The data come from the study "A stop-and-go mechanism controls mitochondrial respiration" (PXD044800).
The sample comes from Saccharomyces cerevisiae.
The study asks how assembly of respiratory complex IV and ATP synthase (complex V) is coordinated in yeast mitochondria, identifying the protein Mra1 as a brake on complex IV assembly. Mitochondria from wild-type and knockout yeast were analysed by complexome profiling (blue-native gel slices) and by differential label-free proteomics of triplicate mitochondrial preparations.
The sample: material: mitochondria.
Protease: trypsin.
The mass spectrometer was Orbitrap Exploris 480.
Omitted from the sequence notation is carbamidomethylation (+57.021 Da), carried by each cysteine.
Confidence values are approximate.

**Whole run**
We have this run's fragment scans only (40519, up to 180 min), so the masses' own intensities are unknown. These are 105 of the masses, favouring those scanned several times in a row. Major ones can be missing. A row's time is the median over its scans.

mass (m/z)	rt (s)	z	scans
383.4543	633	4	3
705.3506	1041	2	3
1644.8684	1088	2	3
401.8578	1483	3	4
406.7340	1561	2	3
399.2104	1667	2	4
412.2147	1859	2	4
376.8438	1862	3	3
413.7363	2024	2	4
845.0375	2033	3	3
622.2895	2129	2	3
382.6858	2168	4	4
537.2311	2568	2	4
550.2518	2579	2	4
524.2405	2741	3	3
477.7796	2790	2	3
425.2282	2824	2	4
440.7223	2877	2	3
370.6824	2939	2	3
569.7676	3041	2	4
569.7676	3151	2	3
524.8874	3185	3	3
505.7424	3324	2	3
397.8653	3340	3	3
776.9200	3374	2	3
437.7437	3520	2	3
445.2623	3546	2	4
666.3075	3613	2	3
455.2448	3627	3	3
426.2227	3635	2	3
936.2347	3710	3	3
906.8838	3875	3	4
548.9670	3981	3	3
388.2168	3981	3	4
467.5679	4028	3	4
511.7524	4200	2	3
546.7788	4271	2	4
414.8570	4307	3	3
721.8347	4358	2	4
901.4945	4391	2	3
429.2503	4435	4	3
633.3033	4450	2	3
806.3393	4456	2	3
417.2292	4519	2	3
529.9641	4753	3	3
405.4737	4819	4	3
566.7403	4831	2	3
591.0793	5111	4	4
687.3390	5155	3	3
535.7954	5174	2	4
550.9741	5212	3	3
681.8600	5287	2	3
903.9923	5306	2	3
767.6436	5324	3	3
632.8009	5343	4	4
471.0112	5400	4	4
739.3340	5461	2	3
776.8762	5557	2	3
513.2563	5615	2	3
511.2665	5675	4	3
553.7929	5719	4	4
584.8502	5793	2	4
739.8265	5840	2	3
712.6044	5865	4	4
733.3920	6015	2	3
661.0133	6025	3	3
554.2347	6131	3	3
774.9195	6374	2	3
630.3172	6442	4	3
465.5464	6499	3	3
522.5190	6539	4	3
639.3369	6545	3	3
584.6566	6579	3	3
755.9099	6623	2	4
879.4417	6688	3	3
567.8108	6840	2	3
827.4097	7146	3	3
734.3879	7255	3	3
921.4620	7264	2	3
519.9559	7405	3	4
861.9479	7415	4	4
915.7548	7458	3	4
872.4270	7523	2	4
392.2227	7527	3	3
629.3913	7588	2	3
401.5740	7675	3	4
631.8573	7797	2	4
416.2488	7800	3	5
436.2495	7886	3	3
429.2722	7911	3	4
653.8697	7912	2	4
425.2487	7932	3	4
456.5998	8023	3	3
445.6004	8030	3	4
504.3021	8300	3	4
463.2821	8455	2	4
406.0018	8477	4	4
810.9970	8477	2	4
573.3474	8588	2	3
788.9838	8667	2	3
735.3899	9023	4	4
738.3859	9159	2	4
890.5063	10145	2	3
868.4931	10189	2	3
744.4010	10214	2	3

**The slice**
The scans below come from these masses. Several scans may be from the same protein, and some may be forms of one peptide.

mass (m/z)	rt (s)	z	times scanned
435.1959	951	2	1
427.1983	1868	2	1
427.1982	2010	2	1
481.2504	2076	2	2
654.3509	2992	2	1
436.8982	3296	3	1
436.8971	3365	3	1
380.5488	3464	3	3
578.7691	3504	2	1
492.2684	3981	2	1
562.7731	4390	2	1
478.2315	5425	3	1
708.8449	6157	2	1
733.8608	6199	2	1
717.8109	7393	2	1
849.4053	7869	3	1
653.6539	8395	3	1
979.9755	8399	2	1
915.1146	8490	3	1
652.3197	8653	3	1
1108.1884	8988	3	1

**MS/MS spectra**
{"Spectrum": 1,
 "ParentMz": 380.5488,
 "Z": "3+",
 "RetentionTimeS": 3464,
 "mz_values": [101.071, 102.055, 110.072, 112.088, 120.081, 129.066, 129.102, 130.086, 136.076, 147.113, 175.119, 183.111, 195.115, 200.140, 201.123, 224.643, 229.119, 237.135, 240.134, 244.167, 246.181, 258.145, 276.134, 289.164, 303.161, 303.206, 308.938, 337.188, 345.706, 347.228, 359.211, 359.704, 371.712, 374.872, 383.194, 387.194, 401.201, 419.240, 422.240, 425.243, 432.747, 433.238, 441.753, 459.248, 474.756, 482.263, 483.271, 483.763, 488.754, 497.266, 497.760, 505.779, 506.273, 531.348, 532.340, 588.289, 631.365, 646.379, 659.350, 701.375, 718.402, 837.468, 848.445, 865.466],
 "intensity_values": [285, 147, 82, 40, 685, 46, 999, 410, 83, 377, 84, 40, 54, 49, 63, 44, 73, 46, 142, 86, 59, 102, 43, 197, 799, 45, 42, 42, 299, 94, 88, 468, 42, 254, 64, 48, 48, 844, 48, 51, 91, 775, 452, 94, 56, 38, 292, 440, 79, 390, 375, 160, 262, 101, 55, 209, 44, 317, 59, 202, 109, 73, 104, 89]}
Shortlist:
1. RRYELFQK (prob. 95%)
Identified fragments:
101.071: imm(Q)
102.055: imm(E)
112.088: imm(R-NH3)
120.081: imm(F)
129.102: y1-H2O
130.086: y1-NH3
136.076: imm(Y)
147.113: y1
258.145: y2-NH3
276.134: int FQ
303.161: b4^2
359.704: b5^2
374.872: p-NH3^3
422.240: y3
433.238: b6^2
459.248: b3-NH3
488.754: b7-NH3^2
497.266: b7^2
588.289: b4-NH3
701.375: b5-NH3
718.402: b5
837.468: a6
848.445: b6-NH3
865.466: b6

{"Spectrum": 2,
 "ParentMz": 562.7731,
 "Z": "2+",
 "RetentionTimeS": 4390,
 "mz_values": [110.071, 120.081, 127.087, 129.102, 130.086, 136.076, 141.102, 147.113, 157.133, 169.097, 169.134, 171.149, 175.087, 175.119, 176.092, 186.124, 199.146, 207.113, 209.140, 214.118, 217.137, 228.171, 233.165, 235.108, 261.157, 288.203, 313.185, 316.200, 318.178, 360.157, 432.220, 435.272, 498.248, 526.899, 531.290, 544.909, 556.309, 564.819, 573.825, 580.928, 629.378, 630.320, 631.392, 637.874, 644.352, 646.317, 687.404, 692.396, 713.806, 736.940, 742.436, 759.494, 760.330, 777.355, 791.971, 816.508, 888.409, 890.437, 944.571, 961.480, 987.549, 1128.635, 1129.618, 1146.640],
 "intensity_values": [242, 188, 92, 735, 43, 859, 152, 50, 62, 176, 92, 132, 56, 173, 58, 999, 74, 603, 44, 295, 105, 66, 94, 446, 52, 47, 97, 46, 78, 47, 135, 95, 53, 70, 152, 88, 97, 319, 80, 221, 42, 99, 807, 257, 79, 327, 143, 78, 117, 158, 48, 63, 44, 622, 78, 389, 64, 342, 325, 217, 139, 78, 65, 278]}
Shortlist:
1. YAIMDVNGNK (prob. 99%)
Identified fragments:
129.102: y1-H2O
130.086: y1-NH3
136.076: imm(Y)
147.113: y1
207.113: a2
235.108: b2
261.157: y2
318.178: y3
360.157: int IMD
432.220: y4
531.290: y5
646.317: y6
760.330: y7-NH3
777.355: y7
890.437: y8
961.480: y9

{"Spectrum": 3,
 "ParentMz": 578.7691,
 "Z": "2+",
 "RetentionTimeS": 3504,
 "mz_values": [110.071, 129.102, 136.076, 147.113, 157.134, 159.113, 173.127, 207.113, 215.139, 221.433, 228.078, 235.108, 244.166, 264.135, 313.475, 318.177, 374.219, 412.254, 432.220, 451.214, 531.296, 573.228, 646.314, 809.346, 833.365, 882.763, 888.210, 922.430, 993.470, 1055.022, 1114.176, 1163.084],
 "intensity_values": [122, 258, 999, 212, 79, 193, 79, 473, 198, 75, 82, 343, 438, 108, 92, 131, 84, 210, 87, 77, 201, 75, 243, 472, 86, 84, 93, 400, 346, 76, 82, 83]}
Relative to scan 2, this peptide measures about 31.99 Da heavier. Recurring here: scan 2's b2, y1, y3, y4 and y6. Shifted by that mass: that scan's y7 to 809.346, y8 to 922.430, y9 to 993.470.
Shortlist:
1. YAIM[Dioxidation]DVNGNK (prob. 90%)
Identified fragments:
129.102: y1-H2O
136.076: imm(Y)
147.113: y1
207.113: a2
235.108: b2
318.177: y3
432.220: y4
646.314: y6
809.346: y7
922.430: y8
993.470: y9

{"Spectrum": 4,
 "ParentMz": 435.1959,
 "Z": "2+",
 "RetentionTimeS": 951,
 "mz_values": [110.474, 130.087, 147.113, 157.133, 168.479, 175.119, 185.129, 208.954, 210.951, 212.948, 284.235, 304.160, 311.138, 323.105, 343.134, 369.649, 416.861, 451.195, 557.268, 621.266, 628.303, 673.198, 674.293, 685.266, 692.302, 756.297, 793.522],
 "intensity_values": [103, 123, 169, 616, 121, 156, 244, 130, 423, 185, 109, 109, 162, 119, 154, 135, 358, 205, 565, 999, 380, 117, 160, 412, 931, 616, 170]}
Shortlist:
1. IASM[Oxidation]M[Oxidation]ER (prob. 99%)
Identified fragments:
157.133: a2
175.119: y1
185.129: b2
304.160: y2
311.138: y5-CH4SO^2
343.134: y5^2
369.649: y6-H2O^2
451.195: y3
621.266: y5-CH4SO
685.266: y5
692.302: y6-CH4SO
756.297: y6

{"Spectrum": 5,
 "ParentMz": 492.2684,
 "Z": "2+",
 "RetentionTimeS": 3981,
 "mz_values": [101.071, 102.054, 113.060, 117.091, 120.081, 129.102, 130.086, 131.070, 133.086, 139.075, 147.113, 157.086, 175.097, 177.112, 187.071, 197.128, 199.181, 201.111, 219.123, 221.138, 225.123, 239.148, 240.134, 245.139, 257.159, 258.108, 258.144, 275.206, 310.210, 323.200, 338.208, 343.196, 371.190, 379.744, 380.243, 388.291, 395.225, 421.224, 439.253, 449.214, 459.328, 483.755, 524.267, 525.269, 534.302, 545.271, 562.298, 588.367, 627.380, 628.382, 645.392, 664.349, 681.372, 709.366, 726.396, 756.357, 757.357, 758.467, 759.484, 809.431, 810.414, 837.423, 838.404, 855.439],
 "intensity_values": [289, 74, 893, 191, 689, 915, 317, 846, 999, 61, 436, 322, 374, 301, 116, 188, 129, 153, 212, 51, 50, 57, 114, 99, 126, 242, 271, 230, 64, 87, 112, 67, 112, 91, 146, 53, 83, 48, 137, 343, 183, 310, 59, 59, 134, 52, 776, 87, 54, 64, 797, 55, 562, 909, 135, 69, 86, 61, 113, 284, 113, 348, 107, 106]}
Relative to scan 1, the neutral mass is about 156.10 Da lighter. Shared peaks include scan 1's y1. Moved by the same mass: scan 1's b5 to 562.298 (b4 here), b6 to 709.366 (b5 here).
Shortlist:
1. RYELFQK (prob. 90%)
Identified fragments:
101.071: imm(Q)
102.054: imm(E)
120.081: imm(F)
129.102: y1-H2O
130.086: y1-NH3
147.113: y1
257.159: y2-H2O
258.144: y2-NH3
421.224: a3
449.214: b3
483.755: p-NH3^2
534.302: a4
545.271: b4-NH3
562.298: b4
681.372: a5
709.366: b5
809.431: a6
837.423: b6

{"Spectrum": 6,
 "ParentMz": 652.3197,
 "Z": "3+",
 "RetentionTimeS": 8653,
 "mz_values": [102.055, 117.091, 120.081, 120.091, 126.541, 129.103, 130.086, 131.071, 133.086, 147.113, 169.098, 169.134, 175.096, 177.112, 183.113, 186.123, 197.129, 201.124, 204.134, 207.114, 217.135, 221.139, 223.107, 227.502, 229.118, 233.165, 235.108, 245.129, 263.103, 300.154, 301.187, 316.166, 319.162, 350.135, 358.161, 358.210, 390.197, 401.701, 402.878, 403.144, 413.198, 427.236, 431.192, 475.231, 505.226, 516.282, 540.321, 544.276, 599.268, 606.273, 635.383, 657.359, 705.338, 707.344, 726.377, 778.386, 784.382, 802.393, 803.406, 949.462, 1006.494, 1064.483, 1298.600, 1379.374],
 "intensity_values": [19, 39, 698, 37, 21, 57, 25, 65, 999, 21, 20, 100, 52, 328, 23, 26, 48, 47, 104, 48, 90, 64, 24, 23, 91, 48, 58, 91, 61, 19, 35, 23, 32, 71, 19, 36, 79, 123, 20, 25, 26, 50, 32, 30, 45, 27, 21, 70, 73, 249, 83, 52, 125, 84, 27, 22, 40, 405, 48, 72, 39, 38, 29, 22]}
Shortlist:
1. IDAPFLSFDFPVTDADGK (prob. 99%)
Identified fragments:
120.081: imm(F)
129.103: y1-H2O
130.086: y1-NH3
147.113: y1
169.098: int AP
169.134: int PV-CO
186.123: y2-H2O
197.129: int PV
201.124: a2
204.134: y2
207.114: int SF-CO
217.135: int PF-CO
229.118: b2
235.108: int SF
245.129: int PF
263.103: int FD
300.154: b3
316.166: int APF
319.162: y3
350.135: int SFD
358.210: int PFL
390.197: y4
401.701: y8^2
403.144: int TDAD
431.192: int DAPF
475.231: y9^2
505.226: y5
516.282: a5
544.276: b5
599.268: int PVTDAD
606.273: y6
657.359: b6
705.338: y7
707.344: int PFLSFD
726.377: b7-H2O
784.382: y8-H2O
802.393: y8
949.462: y9
1006.494: b9
1064.483: y10
1298.600: y12

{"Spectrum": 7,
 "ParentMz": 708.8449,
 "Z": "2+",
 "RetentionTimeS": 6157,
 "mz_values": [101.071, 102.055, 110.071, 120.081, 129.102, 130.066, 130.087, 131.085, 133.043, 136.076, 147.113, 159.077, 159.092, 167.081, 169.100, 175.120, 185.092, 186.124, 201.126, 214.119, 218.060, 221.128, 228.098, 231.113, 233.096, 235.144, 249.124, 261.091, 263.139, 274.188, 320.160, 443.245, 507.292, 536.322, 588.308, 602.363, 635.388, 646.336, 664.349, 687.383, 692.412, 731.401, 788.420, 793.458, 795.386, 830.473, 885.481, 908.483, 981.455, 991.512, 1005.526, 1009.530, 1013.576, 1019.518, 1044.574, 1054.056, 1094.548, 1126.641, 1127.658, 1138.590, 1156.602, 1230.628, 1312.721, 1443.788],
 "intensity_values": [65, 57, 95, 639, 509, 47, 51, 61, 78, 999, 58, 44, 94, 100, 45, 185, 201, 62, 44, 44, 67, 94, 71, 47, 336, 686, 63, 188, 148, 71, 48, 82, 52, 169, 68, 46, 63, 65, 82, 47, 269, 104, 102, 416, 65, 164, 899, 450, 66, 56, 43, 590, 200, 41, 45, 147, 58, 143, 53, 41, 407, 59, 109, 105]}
Shortlist:
1. EMFTDTGVYVVR (prob. 99%)
Identified fragments:
102.055: a1
120.081: imm(F)
136.076: imm(Y)
159.077: int TG
175.120: y1
221.128: int FT-CO
231.113: int FT-H2O
233.096: a2
249.124: int FT
261.091: b2
274.188: y2
536.322: y4
635.388: y5
692.412: y6
793.458: y7
908.483: y8
991.512: y9-H2O
1009.530: y9
1138.590: y10-H2O
1156.602: y10
Probable second peptide in the scan: YVGCTGSPAGSHTIMWLKPTVNEVAR (4+), giving b2 263.139, b3 320.160, y5 588.308, y6 687.383, y8 885.481, y9 1013.576, y12 1443.788

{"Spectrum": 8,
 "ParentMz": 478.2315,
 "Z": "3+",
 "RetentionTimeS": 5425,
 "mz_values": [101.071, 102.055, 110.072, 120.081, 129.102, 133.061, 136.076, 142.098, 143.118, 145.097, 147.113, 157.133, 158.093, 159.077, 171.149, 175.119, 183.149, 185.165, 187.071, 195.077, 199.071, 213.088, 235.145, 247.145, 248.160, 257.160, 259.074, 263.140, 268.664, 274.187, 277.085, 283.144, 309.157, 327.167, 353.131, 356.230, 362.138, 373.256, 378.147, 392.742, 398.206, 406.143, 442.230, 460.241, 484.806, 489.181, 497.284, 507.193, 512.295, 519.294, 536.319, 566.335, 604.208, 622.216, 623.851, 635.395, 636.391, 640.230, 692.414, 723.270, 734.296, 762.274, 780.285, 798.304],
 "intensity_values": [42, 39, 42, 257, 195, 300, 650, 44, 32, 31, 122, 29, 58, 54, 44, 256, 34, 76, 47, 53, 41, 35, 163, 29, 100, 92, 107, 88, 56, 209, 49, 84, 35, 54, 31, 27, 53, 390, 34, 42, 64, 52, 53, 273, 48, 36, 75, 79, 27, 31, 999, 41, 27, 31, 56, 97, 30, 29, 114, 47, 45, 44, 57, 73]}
Relative to scan 7, this peptide measures about 16.00 Da heavier. Shared peaks include that scan's y1, y2, y4, y5 and y6. Moved by the same mass: scan 7's b2 to 277.085.
Shortlist:
1. EM[Oxidation]FTDTGVYVVR (prob. 99%)
Identified fragments:
102.055: a1
120.081: imm(F)
136.076: imm(Y)
158.093: y1-NH3
159.077: int TG
175.119: y1
213.088: b2-CH4SO
235.145: int VY-CO
257.160: y2-NH3
259.074: b2-H2O
263.140: int VY
268.664: y4^2
274.187: y2
277.085: b2
356.230: y3-NH3
373.256: y3
406.143: b3-H2O
507.193: b4-H2O
519.294: y4-NH3
536.319: y4
622.216: b5-H2O
635.395: y5
640.230: b5
692.414: y6
723.270: b6-H2O
734.296: b7-CH4SO
780.285: b7-H2O
798.304: b7

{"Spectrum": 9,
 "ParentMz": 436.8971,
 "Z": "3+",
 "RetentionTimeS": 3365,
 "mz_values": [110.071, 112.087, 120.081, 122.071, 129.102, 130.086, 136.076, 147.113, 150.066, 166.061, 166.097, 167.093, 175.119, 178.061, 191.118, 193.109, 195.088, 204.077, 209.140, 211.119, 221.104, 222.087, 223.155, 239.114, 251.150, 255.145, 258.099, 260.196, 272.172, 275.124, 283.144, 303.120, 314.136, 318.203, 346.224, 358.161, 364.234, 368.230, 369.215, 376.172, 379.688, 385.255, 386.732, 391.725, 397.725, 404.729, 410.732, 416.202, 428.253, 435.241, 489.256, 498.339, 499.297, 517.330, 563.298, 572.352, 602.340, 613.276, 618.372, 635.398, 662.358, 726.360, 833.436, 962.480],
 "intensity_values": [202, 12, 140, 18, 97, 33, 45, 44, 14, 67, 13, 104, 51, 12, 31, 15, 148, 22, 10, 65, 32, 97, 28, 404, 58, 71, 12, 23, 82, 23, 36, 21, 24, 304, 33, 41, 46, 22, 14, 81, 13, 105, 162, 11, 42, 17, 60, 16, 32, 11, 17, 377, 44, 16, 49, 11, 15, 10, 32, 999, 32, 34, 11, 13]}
Shortlist:
1. AFKEN[Deamidated]SNSGIIK (prob. 45%)
2. AFKENSN[Deamidated]SGIIK (prob. 25%)
These differ only in where the modification sits.
Identified fragments under the best match:
120.081: imm(F)
129.102: y1-H2O
130.086: y1-NH3
147.113: y1
191.118: a2
260.196: y2
517.330: y5
833.436: y8
962.480: y9

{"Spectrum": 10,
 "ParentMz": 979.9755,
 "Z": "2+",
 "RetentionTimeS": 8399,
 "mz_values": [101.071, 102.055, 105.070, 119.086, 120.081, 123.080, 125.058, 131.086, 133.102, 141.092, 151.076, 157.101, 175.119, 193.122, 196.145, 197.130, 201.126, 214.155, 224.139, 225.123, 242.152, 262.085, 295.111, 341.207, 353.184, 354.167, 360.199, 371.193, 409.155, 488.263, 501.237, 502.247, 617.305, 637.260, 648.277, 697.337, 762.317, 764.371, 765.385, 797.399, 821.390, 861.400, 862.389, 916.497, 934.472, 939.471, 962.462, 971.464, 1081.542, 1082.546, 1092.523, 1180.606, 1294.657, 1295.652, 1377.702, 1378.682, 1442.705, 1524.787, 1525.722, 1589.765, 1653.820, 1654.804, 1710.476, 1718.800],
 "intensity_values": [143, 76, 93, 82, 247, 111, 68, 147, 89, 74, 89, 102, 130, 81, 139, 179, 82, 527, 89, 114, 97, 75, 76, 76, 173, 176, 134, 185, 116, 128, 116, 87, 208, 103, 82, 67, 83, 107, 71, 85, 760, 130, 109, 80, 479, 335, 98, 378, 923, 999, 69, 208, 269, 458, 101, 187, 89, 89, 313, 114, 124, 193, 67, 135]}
Shortlist:
1. QIEFM[Oxidation]NVFLGFEQANR (prob. 99%)
Identified fragments:
101.071: a1
102.055: imm(E)
120.081: imm(F)
175.119: y1
214.155: a2
224.139: b2-H2O
225.123: b2-NH3
242.152: b2
262.085: int M[Oxidation]N
295.111: int FM[Oxidation]
353.184: b3-H2O
354.167: b3-NH3
360.199: y3
371.193: b3
409.155: int FM[Oxidation]N
488.263: y4
501.237: b4-NH3
617.305: y5
648.277: b5-NH3
762.317: b6-NH3
764.371: y6
821.390: y7
934.472: y8
971.464: p-NH3^2
1081.542: y9
1082.546: y9 M+1
1180.606: y10
1294.657: y11

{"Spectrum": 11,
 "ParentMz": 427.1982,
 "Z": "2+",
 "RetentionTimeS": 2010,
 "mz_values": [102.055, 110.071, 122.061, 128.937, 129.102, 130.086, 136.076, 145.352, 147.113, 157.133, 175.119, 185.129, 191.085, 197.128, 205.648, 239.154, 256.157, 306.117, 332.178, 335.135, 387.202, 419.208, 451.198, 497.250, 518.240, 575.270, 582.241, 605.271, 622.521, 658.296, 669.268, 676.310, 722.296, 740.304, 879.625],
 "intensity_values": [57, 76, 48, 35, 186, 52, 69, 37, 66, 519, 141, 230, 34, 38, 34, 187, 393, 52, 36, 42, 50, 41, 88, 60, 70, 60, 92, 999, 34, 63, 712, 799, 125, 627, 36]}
Compared with scan 4, the neutral mass is about 16.00 Da lighter. Shared peaks include that scan's b2, y1 and y3. Shifted by that mass, divided by the ion's charge: scan 4's y5 to 669.268, y5^2 to 335.135, y6 to 740.304.
Shortlist:
1. IASMM[Oxidation]ER (prob. 95%)
Identified fragments:
102.055: imm(E)
157.133: a2
175.119: y1
185.129: b2
335.135: y5^2
387.202: y3-CH4SO
451.198: y3
518.240: y4-CH4SO
582.241: y4
605.271: y5-CH4SO
669.268: y5
676.310: y6-CH4SO
722.296: y6-H2O
740.304: y6

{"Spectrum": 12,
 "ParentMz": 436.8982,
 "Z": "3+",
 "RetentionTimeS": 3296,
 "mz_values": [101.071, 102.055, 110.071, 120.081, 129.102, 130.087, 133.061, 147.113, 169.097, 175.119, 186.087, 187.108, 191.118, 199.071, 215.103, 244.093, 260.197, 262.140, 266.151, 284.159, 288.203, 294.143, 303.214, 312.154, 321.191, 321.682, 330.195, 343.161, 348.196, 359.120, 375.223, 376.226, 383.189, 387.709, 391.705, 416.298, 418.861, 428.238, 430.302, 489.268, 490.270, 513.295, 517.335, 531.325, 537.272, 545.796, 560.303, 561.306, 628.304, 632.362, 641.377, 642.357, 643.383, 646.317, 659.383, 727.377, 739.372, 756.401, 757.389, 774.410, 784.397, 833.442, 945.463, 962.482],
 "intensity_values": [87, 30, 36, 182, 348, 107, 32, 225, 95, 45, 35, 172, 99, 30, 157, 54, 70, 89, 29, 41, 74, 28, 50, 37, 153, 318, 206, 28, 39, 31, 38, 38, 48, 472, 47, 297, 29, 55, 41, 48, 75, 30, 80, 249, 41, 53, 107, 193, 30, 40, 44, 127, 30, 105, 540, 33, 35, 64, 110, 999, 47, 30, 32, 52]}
Shortlist:
1. AFKENSN[Deamidated]SGIIK (prob. 80%)
2. AFKEN[Deamidated]SNSGIIK (prob. 10%)
These differ only in where the modification sits.
Identified fragments under the best match:
102.055: imm(E)
120.081: imm(F)
129.102: y1-H2O
130.087: y1-NH3
147.113: y1
191.118: a2
260.197: y2
430.302: y4
517.335: y5
537.272: y10-NH3^2
545.796: y10^2
632.362: y6
833.442: y8
945.463: y9-NH3
962.482: y9

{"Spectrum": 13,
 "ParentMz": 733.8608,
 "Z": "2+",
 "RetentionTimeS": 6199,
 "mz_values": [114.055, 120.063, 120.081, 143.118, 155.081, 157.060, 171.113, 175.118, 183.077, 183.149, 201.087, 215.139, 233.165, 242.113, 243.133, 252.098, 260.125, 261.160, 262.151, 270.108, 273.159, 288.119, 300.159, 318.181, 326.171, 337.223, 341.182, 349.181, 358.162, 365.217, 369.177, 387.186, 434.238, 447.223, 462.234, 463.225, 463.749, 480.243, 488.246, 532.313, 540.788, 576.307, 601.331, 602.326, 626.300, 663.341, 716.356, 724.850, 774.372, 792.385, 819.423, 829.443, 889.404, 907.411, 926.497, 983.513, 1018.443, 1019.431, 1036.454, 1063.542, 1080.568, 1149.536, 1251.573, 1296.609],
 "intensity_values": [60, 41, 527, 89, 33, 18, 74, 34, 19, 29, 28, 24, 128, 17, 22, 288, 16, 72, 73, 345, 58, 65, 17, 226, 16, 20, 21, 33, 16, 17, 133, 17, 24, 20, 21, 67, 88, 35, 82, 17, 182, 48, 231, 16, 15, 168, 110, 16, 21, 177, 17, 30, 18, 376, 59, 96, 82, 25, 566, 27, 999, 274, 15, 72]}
Shortlist:
1. GLFLEDESLNSSR (prob. 99%)
Identified fragments:
120.081: imm(F)
143.118: a2
171.113: b2
175.118: y1
215.139: int LE-CO
233.165: int LF-CO
243.133: int LE
261.160: int LF
262.151: y2
318.181: b3
349.181: y3
358.162: int LED
463.225: y4
576.307: y5
663.341: y6
724.850: p-H2O^2
774.372: y7-H2O
792.385: y7
889.404: y8-H2O
907.411: y8
1018.443: y9-H2O
1019.431: y9-NH3
1036.454: y9
1149.536: y10
1296.609: y11

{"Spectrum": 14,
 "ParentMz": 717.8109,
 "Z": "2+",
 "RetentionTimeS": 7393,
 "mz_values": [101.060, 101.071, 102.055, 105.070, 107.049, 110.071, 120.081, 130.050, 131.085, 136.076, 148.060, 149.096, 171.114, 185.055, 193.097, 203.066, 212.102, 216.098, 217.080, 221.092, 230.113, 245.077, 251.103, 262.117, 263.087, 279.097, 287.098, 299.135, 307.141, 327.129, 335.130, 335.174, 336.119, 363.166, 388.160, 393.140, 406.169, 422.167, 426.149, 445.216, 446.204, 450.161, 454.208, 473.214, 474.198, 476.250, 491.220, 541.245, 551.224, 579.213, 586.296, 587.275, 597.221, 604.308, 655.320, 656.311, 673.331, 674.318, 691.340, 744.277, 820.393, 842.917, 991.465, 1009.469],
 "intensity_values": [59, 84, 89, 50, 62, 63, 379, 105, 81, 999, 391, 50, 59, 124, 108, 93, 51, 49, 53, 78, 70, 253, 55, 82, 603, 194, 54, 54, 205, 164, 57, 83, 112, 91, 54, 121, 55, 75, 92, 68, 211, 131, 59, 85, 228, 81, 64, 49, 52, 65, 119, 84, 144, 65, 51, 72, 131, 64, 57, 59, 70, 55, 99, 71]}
Shortlist:
1. QTGGFLSFGGGYDE (prob. 99%)
Identified fragments:
101.071: a1
102.055: imm(E)
120.081: imm(F)
130.050: y1-H2O
136.076: imm(Y)
148.060: y1
193.097: int GY-CO
212.102: b2-H2O
216.098: int TGG
221.092: int GY
230.113: b2
245.077: y2-H2O
251.103: int YD-CO
262.117: int GGF
263.087: y2
279.097: int YD
327.129: b4-NH3
336.119: int GYD
363.166: int TGGF
393.140: int GGYD
426.149: y3
473.214: b5-H2O
474.198: b5-NH3
491.220: b5
586.296: b6-H2O
587.275: b6-NH3
597.221: y6
604.308: b6
673.331: b7-H2O
674.318: b7-NH3
691.340: b7
744.277: y7
820.393: b8-H2O
991.465: b11-H2O
1009.469: b11

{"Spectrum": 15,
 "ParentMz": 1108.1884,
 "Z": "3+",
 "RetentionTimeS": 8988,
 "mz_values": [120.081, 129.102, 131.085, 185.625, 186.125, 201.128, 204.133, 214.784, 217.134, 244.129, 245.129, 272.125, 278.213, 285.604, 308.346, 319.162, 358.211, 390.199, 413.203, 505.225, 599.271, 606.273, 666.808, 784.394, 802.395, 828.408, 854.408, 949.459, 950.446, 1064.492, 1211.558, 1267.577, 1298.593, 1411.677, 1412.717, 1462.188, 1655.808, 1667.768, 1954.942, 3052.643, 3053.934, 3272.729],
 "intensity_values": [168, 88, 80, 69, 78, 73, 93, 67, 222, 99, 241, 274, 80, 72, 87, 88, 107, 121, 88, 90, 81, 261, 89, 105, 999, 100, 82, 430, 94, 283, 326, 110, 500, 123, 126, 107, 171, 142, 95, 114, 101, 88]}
Compared with scan 6, the neutral mass is about 1367.61 Da heavier. Shared peaks include scan 6's y3, y4, y5, y6, y8, y9, y10 and y12. Shifted by that mass: scan 6's b3 to 1667.768 (b16 here).
Shortlist:
1. DGVEGSTFDQFGKIDAPFLSFDFPVTDADGK (prob. 90%)
Identified fragments:
120.081: imm(F)
129.102: y1-H2O
186.125: y2-H2O
204.133: y2
217.134: int PF-CO
244.129: a3
245.129: int PF
272.125: b3
319.162: y3
358.211: int PFL
390.199: y4
413.203: int PVTD
505.225: y5
599.271: int PVTDAD
606.273: y6
802.395: y8
828.408: y15^2
949.459: y9
1064.492: y10
1211.558: y11
1298.593: y12
1411.677: y13
1655.808: y15
1667.768: b16
1954.942: y18

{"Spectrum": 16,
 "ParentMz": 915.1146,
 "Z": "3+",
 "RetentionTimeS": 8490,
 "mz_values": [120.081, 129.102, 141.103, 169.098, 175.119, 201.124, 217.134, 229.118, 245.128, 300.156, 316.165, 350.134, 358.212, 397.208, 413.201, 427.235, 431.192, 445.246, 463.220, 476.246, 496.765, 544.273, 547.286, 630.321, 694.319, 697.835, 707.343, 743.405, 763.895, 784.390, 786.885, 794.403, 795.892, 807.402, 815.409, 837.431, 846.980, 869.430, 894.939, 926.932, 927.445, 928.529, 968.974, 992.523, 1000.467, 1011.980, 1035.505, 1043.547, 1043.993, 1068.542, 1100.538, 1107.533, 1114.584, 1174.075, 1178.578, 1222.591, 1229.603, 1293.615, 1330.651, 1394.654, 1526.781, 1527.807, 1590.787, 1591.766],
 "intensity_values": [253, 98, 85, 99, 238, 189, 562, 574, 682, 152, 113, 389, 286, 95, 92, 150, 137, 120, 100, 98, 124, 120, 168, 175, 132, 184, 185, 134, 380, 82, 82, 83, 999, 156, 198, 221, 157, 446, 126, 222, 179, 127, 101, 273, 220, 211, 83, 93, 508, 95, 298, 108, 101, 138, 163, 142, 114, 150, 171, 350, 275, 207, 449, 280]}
Against scan 6, the neutral mass is about 788.38 Da heavier. Shared peaks include that scan's b2, b3 and b5. Moved by the same mass: that scan's y2 to 992.523 (y9 here), y3 to 1107.533 (y10 here), y4 to 1178.578 (y11 here), y5 to 1293.615 (y12 here), y6 to 1394.654 (y13 here).
Shortlist:
1. IDAPFLSFDFPVTDADGKIM[Oxidation]ASVDR (prob. 99%)
Identified fragments:
120.081: imm(F)
141.103: int AP-CO
169.098: int AP
175.119: y1
201.124: a2
217.134: int PF-CO
229.118: b2
245.128: int PF
300.156: b3
316.165: int APF
350.134: int SFD
358.212: int PFL
397.208: b4
413.201: int PVTD
431.192: int DAPF
445.246: int PFLS
463.220: int LSFD
476.246: y4
496.765: y9^2
544.273: b5
547.286: y5
630.321: y6-CH4SO
694.319: y6
697.835: y13^2
707.343: int PFLSFD
743.405: y7-CH4SO
763.895: y15-CH4SO^2
786.885: y15-H2O^2
795.892: y15^2
807.402: y7
837.431: y16-CH4SO^2
869.430: y16^2
894.939: y17-CH4SO^2
926.932: y17^2
968.974: b18^2
992.523: y9
1000.467: y18^2
1043.547: y10-CH4SO
1043.993: y19^2
1100.538: y20^2
1107.533: y10
1114.584: y11-CH4SO
1174.075: y21^2
1178.578: y11
1222.591: y22^2
1293.615: y12
1330.651: y13-CH4SO
1394.654: y13
1526.781: y15-CH4SO
1590.787: y15

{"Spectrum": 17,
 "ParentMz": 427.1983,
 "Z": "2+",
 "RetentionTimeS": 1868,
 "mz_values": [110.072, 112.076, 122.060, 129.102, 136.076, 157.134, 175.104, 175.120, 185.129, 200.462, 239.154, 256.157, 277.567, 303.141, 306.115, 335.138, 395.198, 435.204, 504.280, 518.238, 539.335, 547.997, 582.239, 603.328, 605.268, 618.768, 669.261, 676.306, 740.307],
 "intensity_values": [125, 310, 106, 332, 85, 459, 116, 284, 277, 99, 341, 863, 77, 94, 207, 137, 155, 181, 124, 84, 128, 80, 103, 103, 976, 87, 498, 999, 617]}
The same precursor as scan 11, but 2 min earlier. A modification may sit on another residue here, which would move the fragments between the two sites. Shared peaks include that scan's b2, y1, y4, y5, y5^2 and y6.
Shortlist:
1. IASM[Oxidation]MER (prob. 98%)
Identified fragments:
157.134: a2
175.120: y1
185.129: b2
303.141: y5-CH4SO^2
306.115: int ASM[Oxidation]
335.138: y5^2
395.198: p-CH4SO^2
435.204: y3
518.238: y4-CH4SO
582.239: y4
605.268: y5-CH4SO
669.261: y5
676.306: y6-CH4SO
740.307: y6

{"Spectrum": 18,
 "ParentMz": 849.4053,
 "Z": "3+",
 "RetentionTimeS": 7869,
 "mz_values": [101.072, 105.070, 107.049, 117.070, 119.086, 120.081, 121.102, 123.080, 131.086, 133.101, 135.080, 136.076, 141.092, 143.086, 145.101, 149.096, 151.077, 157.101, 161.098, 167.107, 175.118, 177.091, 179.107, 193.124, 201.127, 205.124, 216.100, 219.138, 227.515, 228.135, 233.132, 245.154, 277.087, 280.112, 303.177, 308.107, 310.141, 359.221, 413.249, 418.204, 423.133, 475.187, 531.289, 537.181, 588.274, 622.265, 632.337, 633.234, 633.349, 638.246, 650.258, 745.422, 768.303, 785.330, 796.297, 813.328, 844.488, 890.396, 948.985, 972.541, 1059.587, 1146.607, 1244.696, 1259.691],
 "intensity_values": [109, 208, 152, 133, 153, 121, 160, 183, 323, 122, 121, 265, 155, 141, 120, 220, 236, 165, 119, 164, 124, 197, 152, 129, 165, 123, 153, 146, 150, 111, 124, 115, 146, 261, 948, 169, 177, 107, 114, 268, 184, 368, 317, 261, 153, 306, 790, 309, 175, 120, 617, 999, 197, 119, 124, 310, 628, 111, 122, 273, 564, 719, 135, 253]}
Shortlist:
1. CFDNIYPTEM[Oxidation]LSSQVLTLDQR (prob. 99%)
Identified fragments:
101.072: imm(Q)
120.081: imm(F)
136.076: imm(Y)
175.118: y1
216.100: int SQ
228.135: int NI
277.087: int EM[Oxidation]
280.112: a2
303.177: y2
308.107: b2
418.204: y3
423.133: b3
475.187: int PTEM[Oxidation]
531.289: y4
537.181: b4
588.274: int PTEM[Oxidation]L
622.265: a5
632.337: y5
633.234: b5-NH3
650.258: b5
745.422: y6
785.330: a6
796.297: b6-NH3
813.328: b6
844.488: y7
948.985: y16^2
972.541: y8
1059.587: y9
1146.607: y10
1259.691: y11

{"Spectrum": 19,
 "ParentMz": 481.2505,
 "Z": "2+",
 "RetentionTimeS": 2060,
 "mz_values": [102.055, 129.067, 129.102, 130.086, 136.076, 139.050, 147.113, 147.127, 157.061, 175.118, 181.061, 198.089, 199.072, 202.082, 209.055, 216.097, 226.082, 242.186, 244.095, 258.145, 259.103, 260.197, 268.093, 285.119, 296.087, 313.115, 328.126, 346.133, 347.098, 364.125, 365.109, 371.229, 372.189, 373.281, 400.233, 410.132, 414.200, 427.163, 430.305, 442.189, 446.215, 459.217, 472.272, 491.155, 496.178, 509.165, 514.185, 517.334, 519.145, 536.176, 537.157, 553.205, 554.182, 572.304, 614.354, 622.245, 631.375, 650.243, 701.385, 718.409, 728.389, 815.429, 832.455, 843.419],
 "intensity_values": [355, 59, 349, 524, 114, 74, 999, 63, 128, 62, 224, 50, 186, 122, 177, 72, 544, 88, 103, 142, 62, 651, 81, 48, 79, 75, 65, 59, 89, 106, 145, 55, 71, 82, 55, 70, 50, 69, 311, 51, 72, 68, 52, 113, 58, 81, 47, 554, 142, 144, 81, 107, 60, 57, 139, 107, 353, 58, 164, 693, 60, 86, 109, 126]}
Shortlist:
1. ENSNSGIIK (prob. 99%)
Identified fragments:
102.055: a1
129.102: y1-H2O
130.086: y1-NH3
147.113: y1
202.082: int NS
216.097: a2
226.082: b2-H2O
242.186: y2-H2O
244.095: b2
258.145: int SGI
259.103: int NSG
260.197: y2
313.115: b3-H2O
346.133: int SNSG
371.229: int SGII
372.189: int NSGI
373.281: y3
430.305: y4
514.185: b5-H2O
517.334: y5
614.354: y6-NH3
631.375: y6
701.385: y7-NH3
718.409: y7
815.429: y8-NH3
832.455: y8

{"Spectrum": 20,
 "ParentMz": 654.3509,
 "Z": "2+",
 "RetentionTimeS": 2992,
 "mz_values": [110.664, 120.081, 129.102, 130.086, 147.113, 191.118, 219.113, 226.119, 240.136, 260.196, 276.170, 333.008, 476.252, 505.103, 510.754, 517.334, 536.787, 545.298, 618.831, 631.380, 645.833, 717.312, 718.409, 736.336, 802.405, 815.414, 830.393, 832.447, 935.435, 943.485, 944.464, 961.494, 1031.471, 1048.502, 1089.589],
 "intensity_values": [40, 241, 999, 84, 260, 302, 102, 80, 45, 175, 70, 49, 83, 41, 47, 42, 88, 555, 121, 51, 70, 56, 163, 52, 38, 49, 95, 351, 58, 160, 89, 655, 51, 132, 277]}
Compared with scan 19, this peptide measures about 346.20 Da heavier. Shared peaks include scan 19's y1, y2, y5, y6, y7 and y8.
Shortlist:
1. AFKENSNSGIIK (prob. 99%)
Identified fragments:
120.081: imm(F)
129.102: y1-H2O
130.086: y1-NH3
147.113: y1
191.118: a2
219.113: b2
260.196: y2
276.170: int FK
476.252: b4
517.334: y5
536.787: y10-NH3^2
545.298: y10^2
618.831: y11^2
631.380: y6
645.833: p-NH3^2
718.409: y7
832.447: y8
943.485: y9-H2O
944.464: y9-NH3
961.494: y9
1031.471: b10-NH3
1048.502: b10
1089.589: y10

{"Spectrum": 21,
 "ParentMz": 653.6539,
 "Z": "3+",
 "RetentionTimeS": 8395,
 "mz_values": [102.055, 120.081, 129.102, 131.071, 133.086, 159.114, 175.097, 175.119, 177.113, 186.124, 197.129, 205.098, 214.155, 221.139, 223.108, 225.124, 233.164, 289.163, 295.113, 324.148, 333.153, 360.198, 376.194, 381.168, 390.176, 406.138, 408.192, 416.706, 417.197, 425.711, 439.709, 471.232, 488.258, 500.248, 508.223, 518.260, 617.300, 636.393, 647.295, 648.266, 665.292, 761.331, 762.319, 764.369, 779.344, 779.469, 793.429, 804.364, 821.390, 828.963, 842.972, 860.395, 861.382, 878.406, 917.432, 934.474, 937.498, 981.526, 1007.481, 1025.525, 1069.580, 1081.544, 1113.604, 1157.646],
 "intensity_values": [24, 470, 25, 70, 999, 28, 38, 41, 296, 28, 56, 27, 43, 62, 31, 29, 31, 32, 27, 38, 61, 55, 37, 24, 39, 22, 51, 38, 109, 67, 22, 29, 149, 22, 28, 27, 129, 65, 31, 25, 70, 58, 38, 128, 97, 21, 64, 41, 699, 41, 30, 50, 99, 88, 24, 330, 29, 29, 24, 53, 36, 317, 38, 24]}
Same neutral mass as scan 10, at another charge and at about the same time. Recurring here: that scan's y1, y3, y4, y5, y6, y7, y8 and y9.
Shortlist:
1. QIEFM[Oxidation]NVFLGFEQANR (prob. 99%)
Identified fragments:
102.055: imm(E)
120.081: imm(F)
175.119: y1
205.098: int GF
214.155: a2
225.124: b2-NH3
289.163: y2
295.113: int FM[Oxidation]
360.198: y3
471.232: y4-NH3
488.258: y4
500.248: b4-H2O
508.223: int FM[Oxidation]NV
518.260: b4
617.300: y5
648.266: b5-NH3
665.292: b5
761.331: b6-H2O
762.319: b6-NH3
764.369: y6
779.344: b6
804.364: y7-NH3
821.390: y7
860.395: b7-H2O
861.382: b7-NH3
878.406: b7
934.474: y8
1081.544: y9

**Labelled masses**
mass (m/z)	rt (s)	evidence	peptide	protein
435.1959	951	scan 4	IASM[Oxidation]M[Oxidation]ER	AIM25
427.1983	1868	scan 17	IASM[Oxidation]MER	AIM25
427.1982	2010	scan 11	IASMM[Oxidation]ER	AIM25
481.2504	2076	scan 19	ENSNSGIIK	AIM25
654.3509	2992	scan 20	AFKENSNSGIIK	AIM25
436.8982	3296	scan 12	AFKENSN[Deamidated]SGIIK (site uncertain)	AIM25
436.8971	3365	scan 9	AFKEN[Deamidated]SNSGIIK (only a guess)	AIM25, if the peptide is right
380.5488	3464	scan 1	RRYELFQK	AIM25
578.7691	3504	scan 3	YAIM[Dioxidation]DVNGNK	AIM25
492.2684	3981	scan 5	RYELFQK	AIM25
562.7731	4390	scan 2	YAIMDVNGNK	AIM25
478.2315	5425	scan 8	EM[Oxidation]FTDTGVYVVR	AIM25
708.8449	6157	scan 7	EMFTDTGVYVVR	AIM25
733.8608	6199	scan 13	GLFLEDESLNSSR	YBR255C-A
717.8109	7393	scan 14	QTGGFLSFGGGYDE	AIM25
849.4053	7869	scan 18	CFDNIYPTEM[Oxidation]LSSQVLTLDQR	AIM25
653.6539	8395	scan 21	QIEFM[Oxidation]NVFLGFEQANR	AIM25
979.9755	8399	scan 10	QIEFM[Oxidation]NVFLGFEQANR	AIM25
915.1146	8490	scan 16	IDAPFLSFDFPVTDADGKIM[Oxidation]ASVDR	AIM25
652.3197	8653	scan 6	IDAPFLSFDFPVTDADGK	AIM25
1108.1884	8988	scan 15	DGVEGSTFDQFGKIDAPFLSFDFPVTDADGK	AIM25

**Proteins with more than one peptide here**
- Scans 1, 2, 3, 4, 5, 6, 7, 8, 10, 11, 12, 14, 15, 16, 17, 18, 19, 20 and 21: 13 peptides of Altered inheritance rate of mitochondria protein 25 (AIM25, P47140). These scans cover residues 55-66, 86-118, 203-248, 256-267, 273-293 and 314-327 of its 327 residues. Scan 9 may belong here too.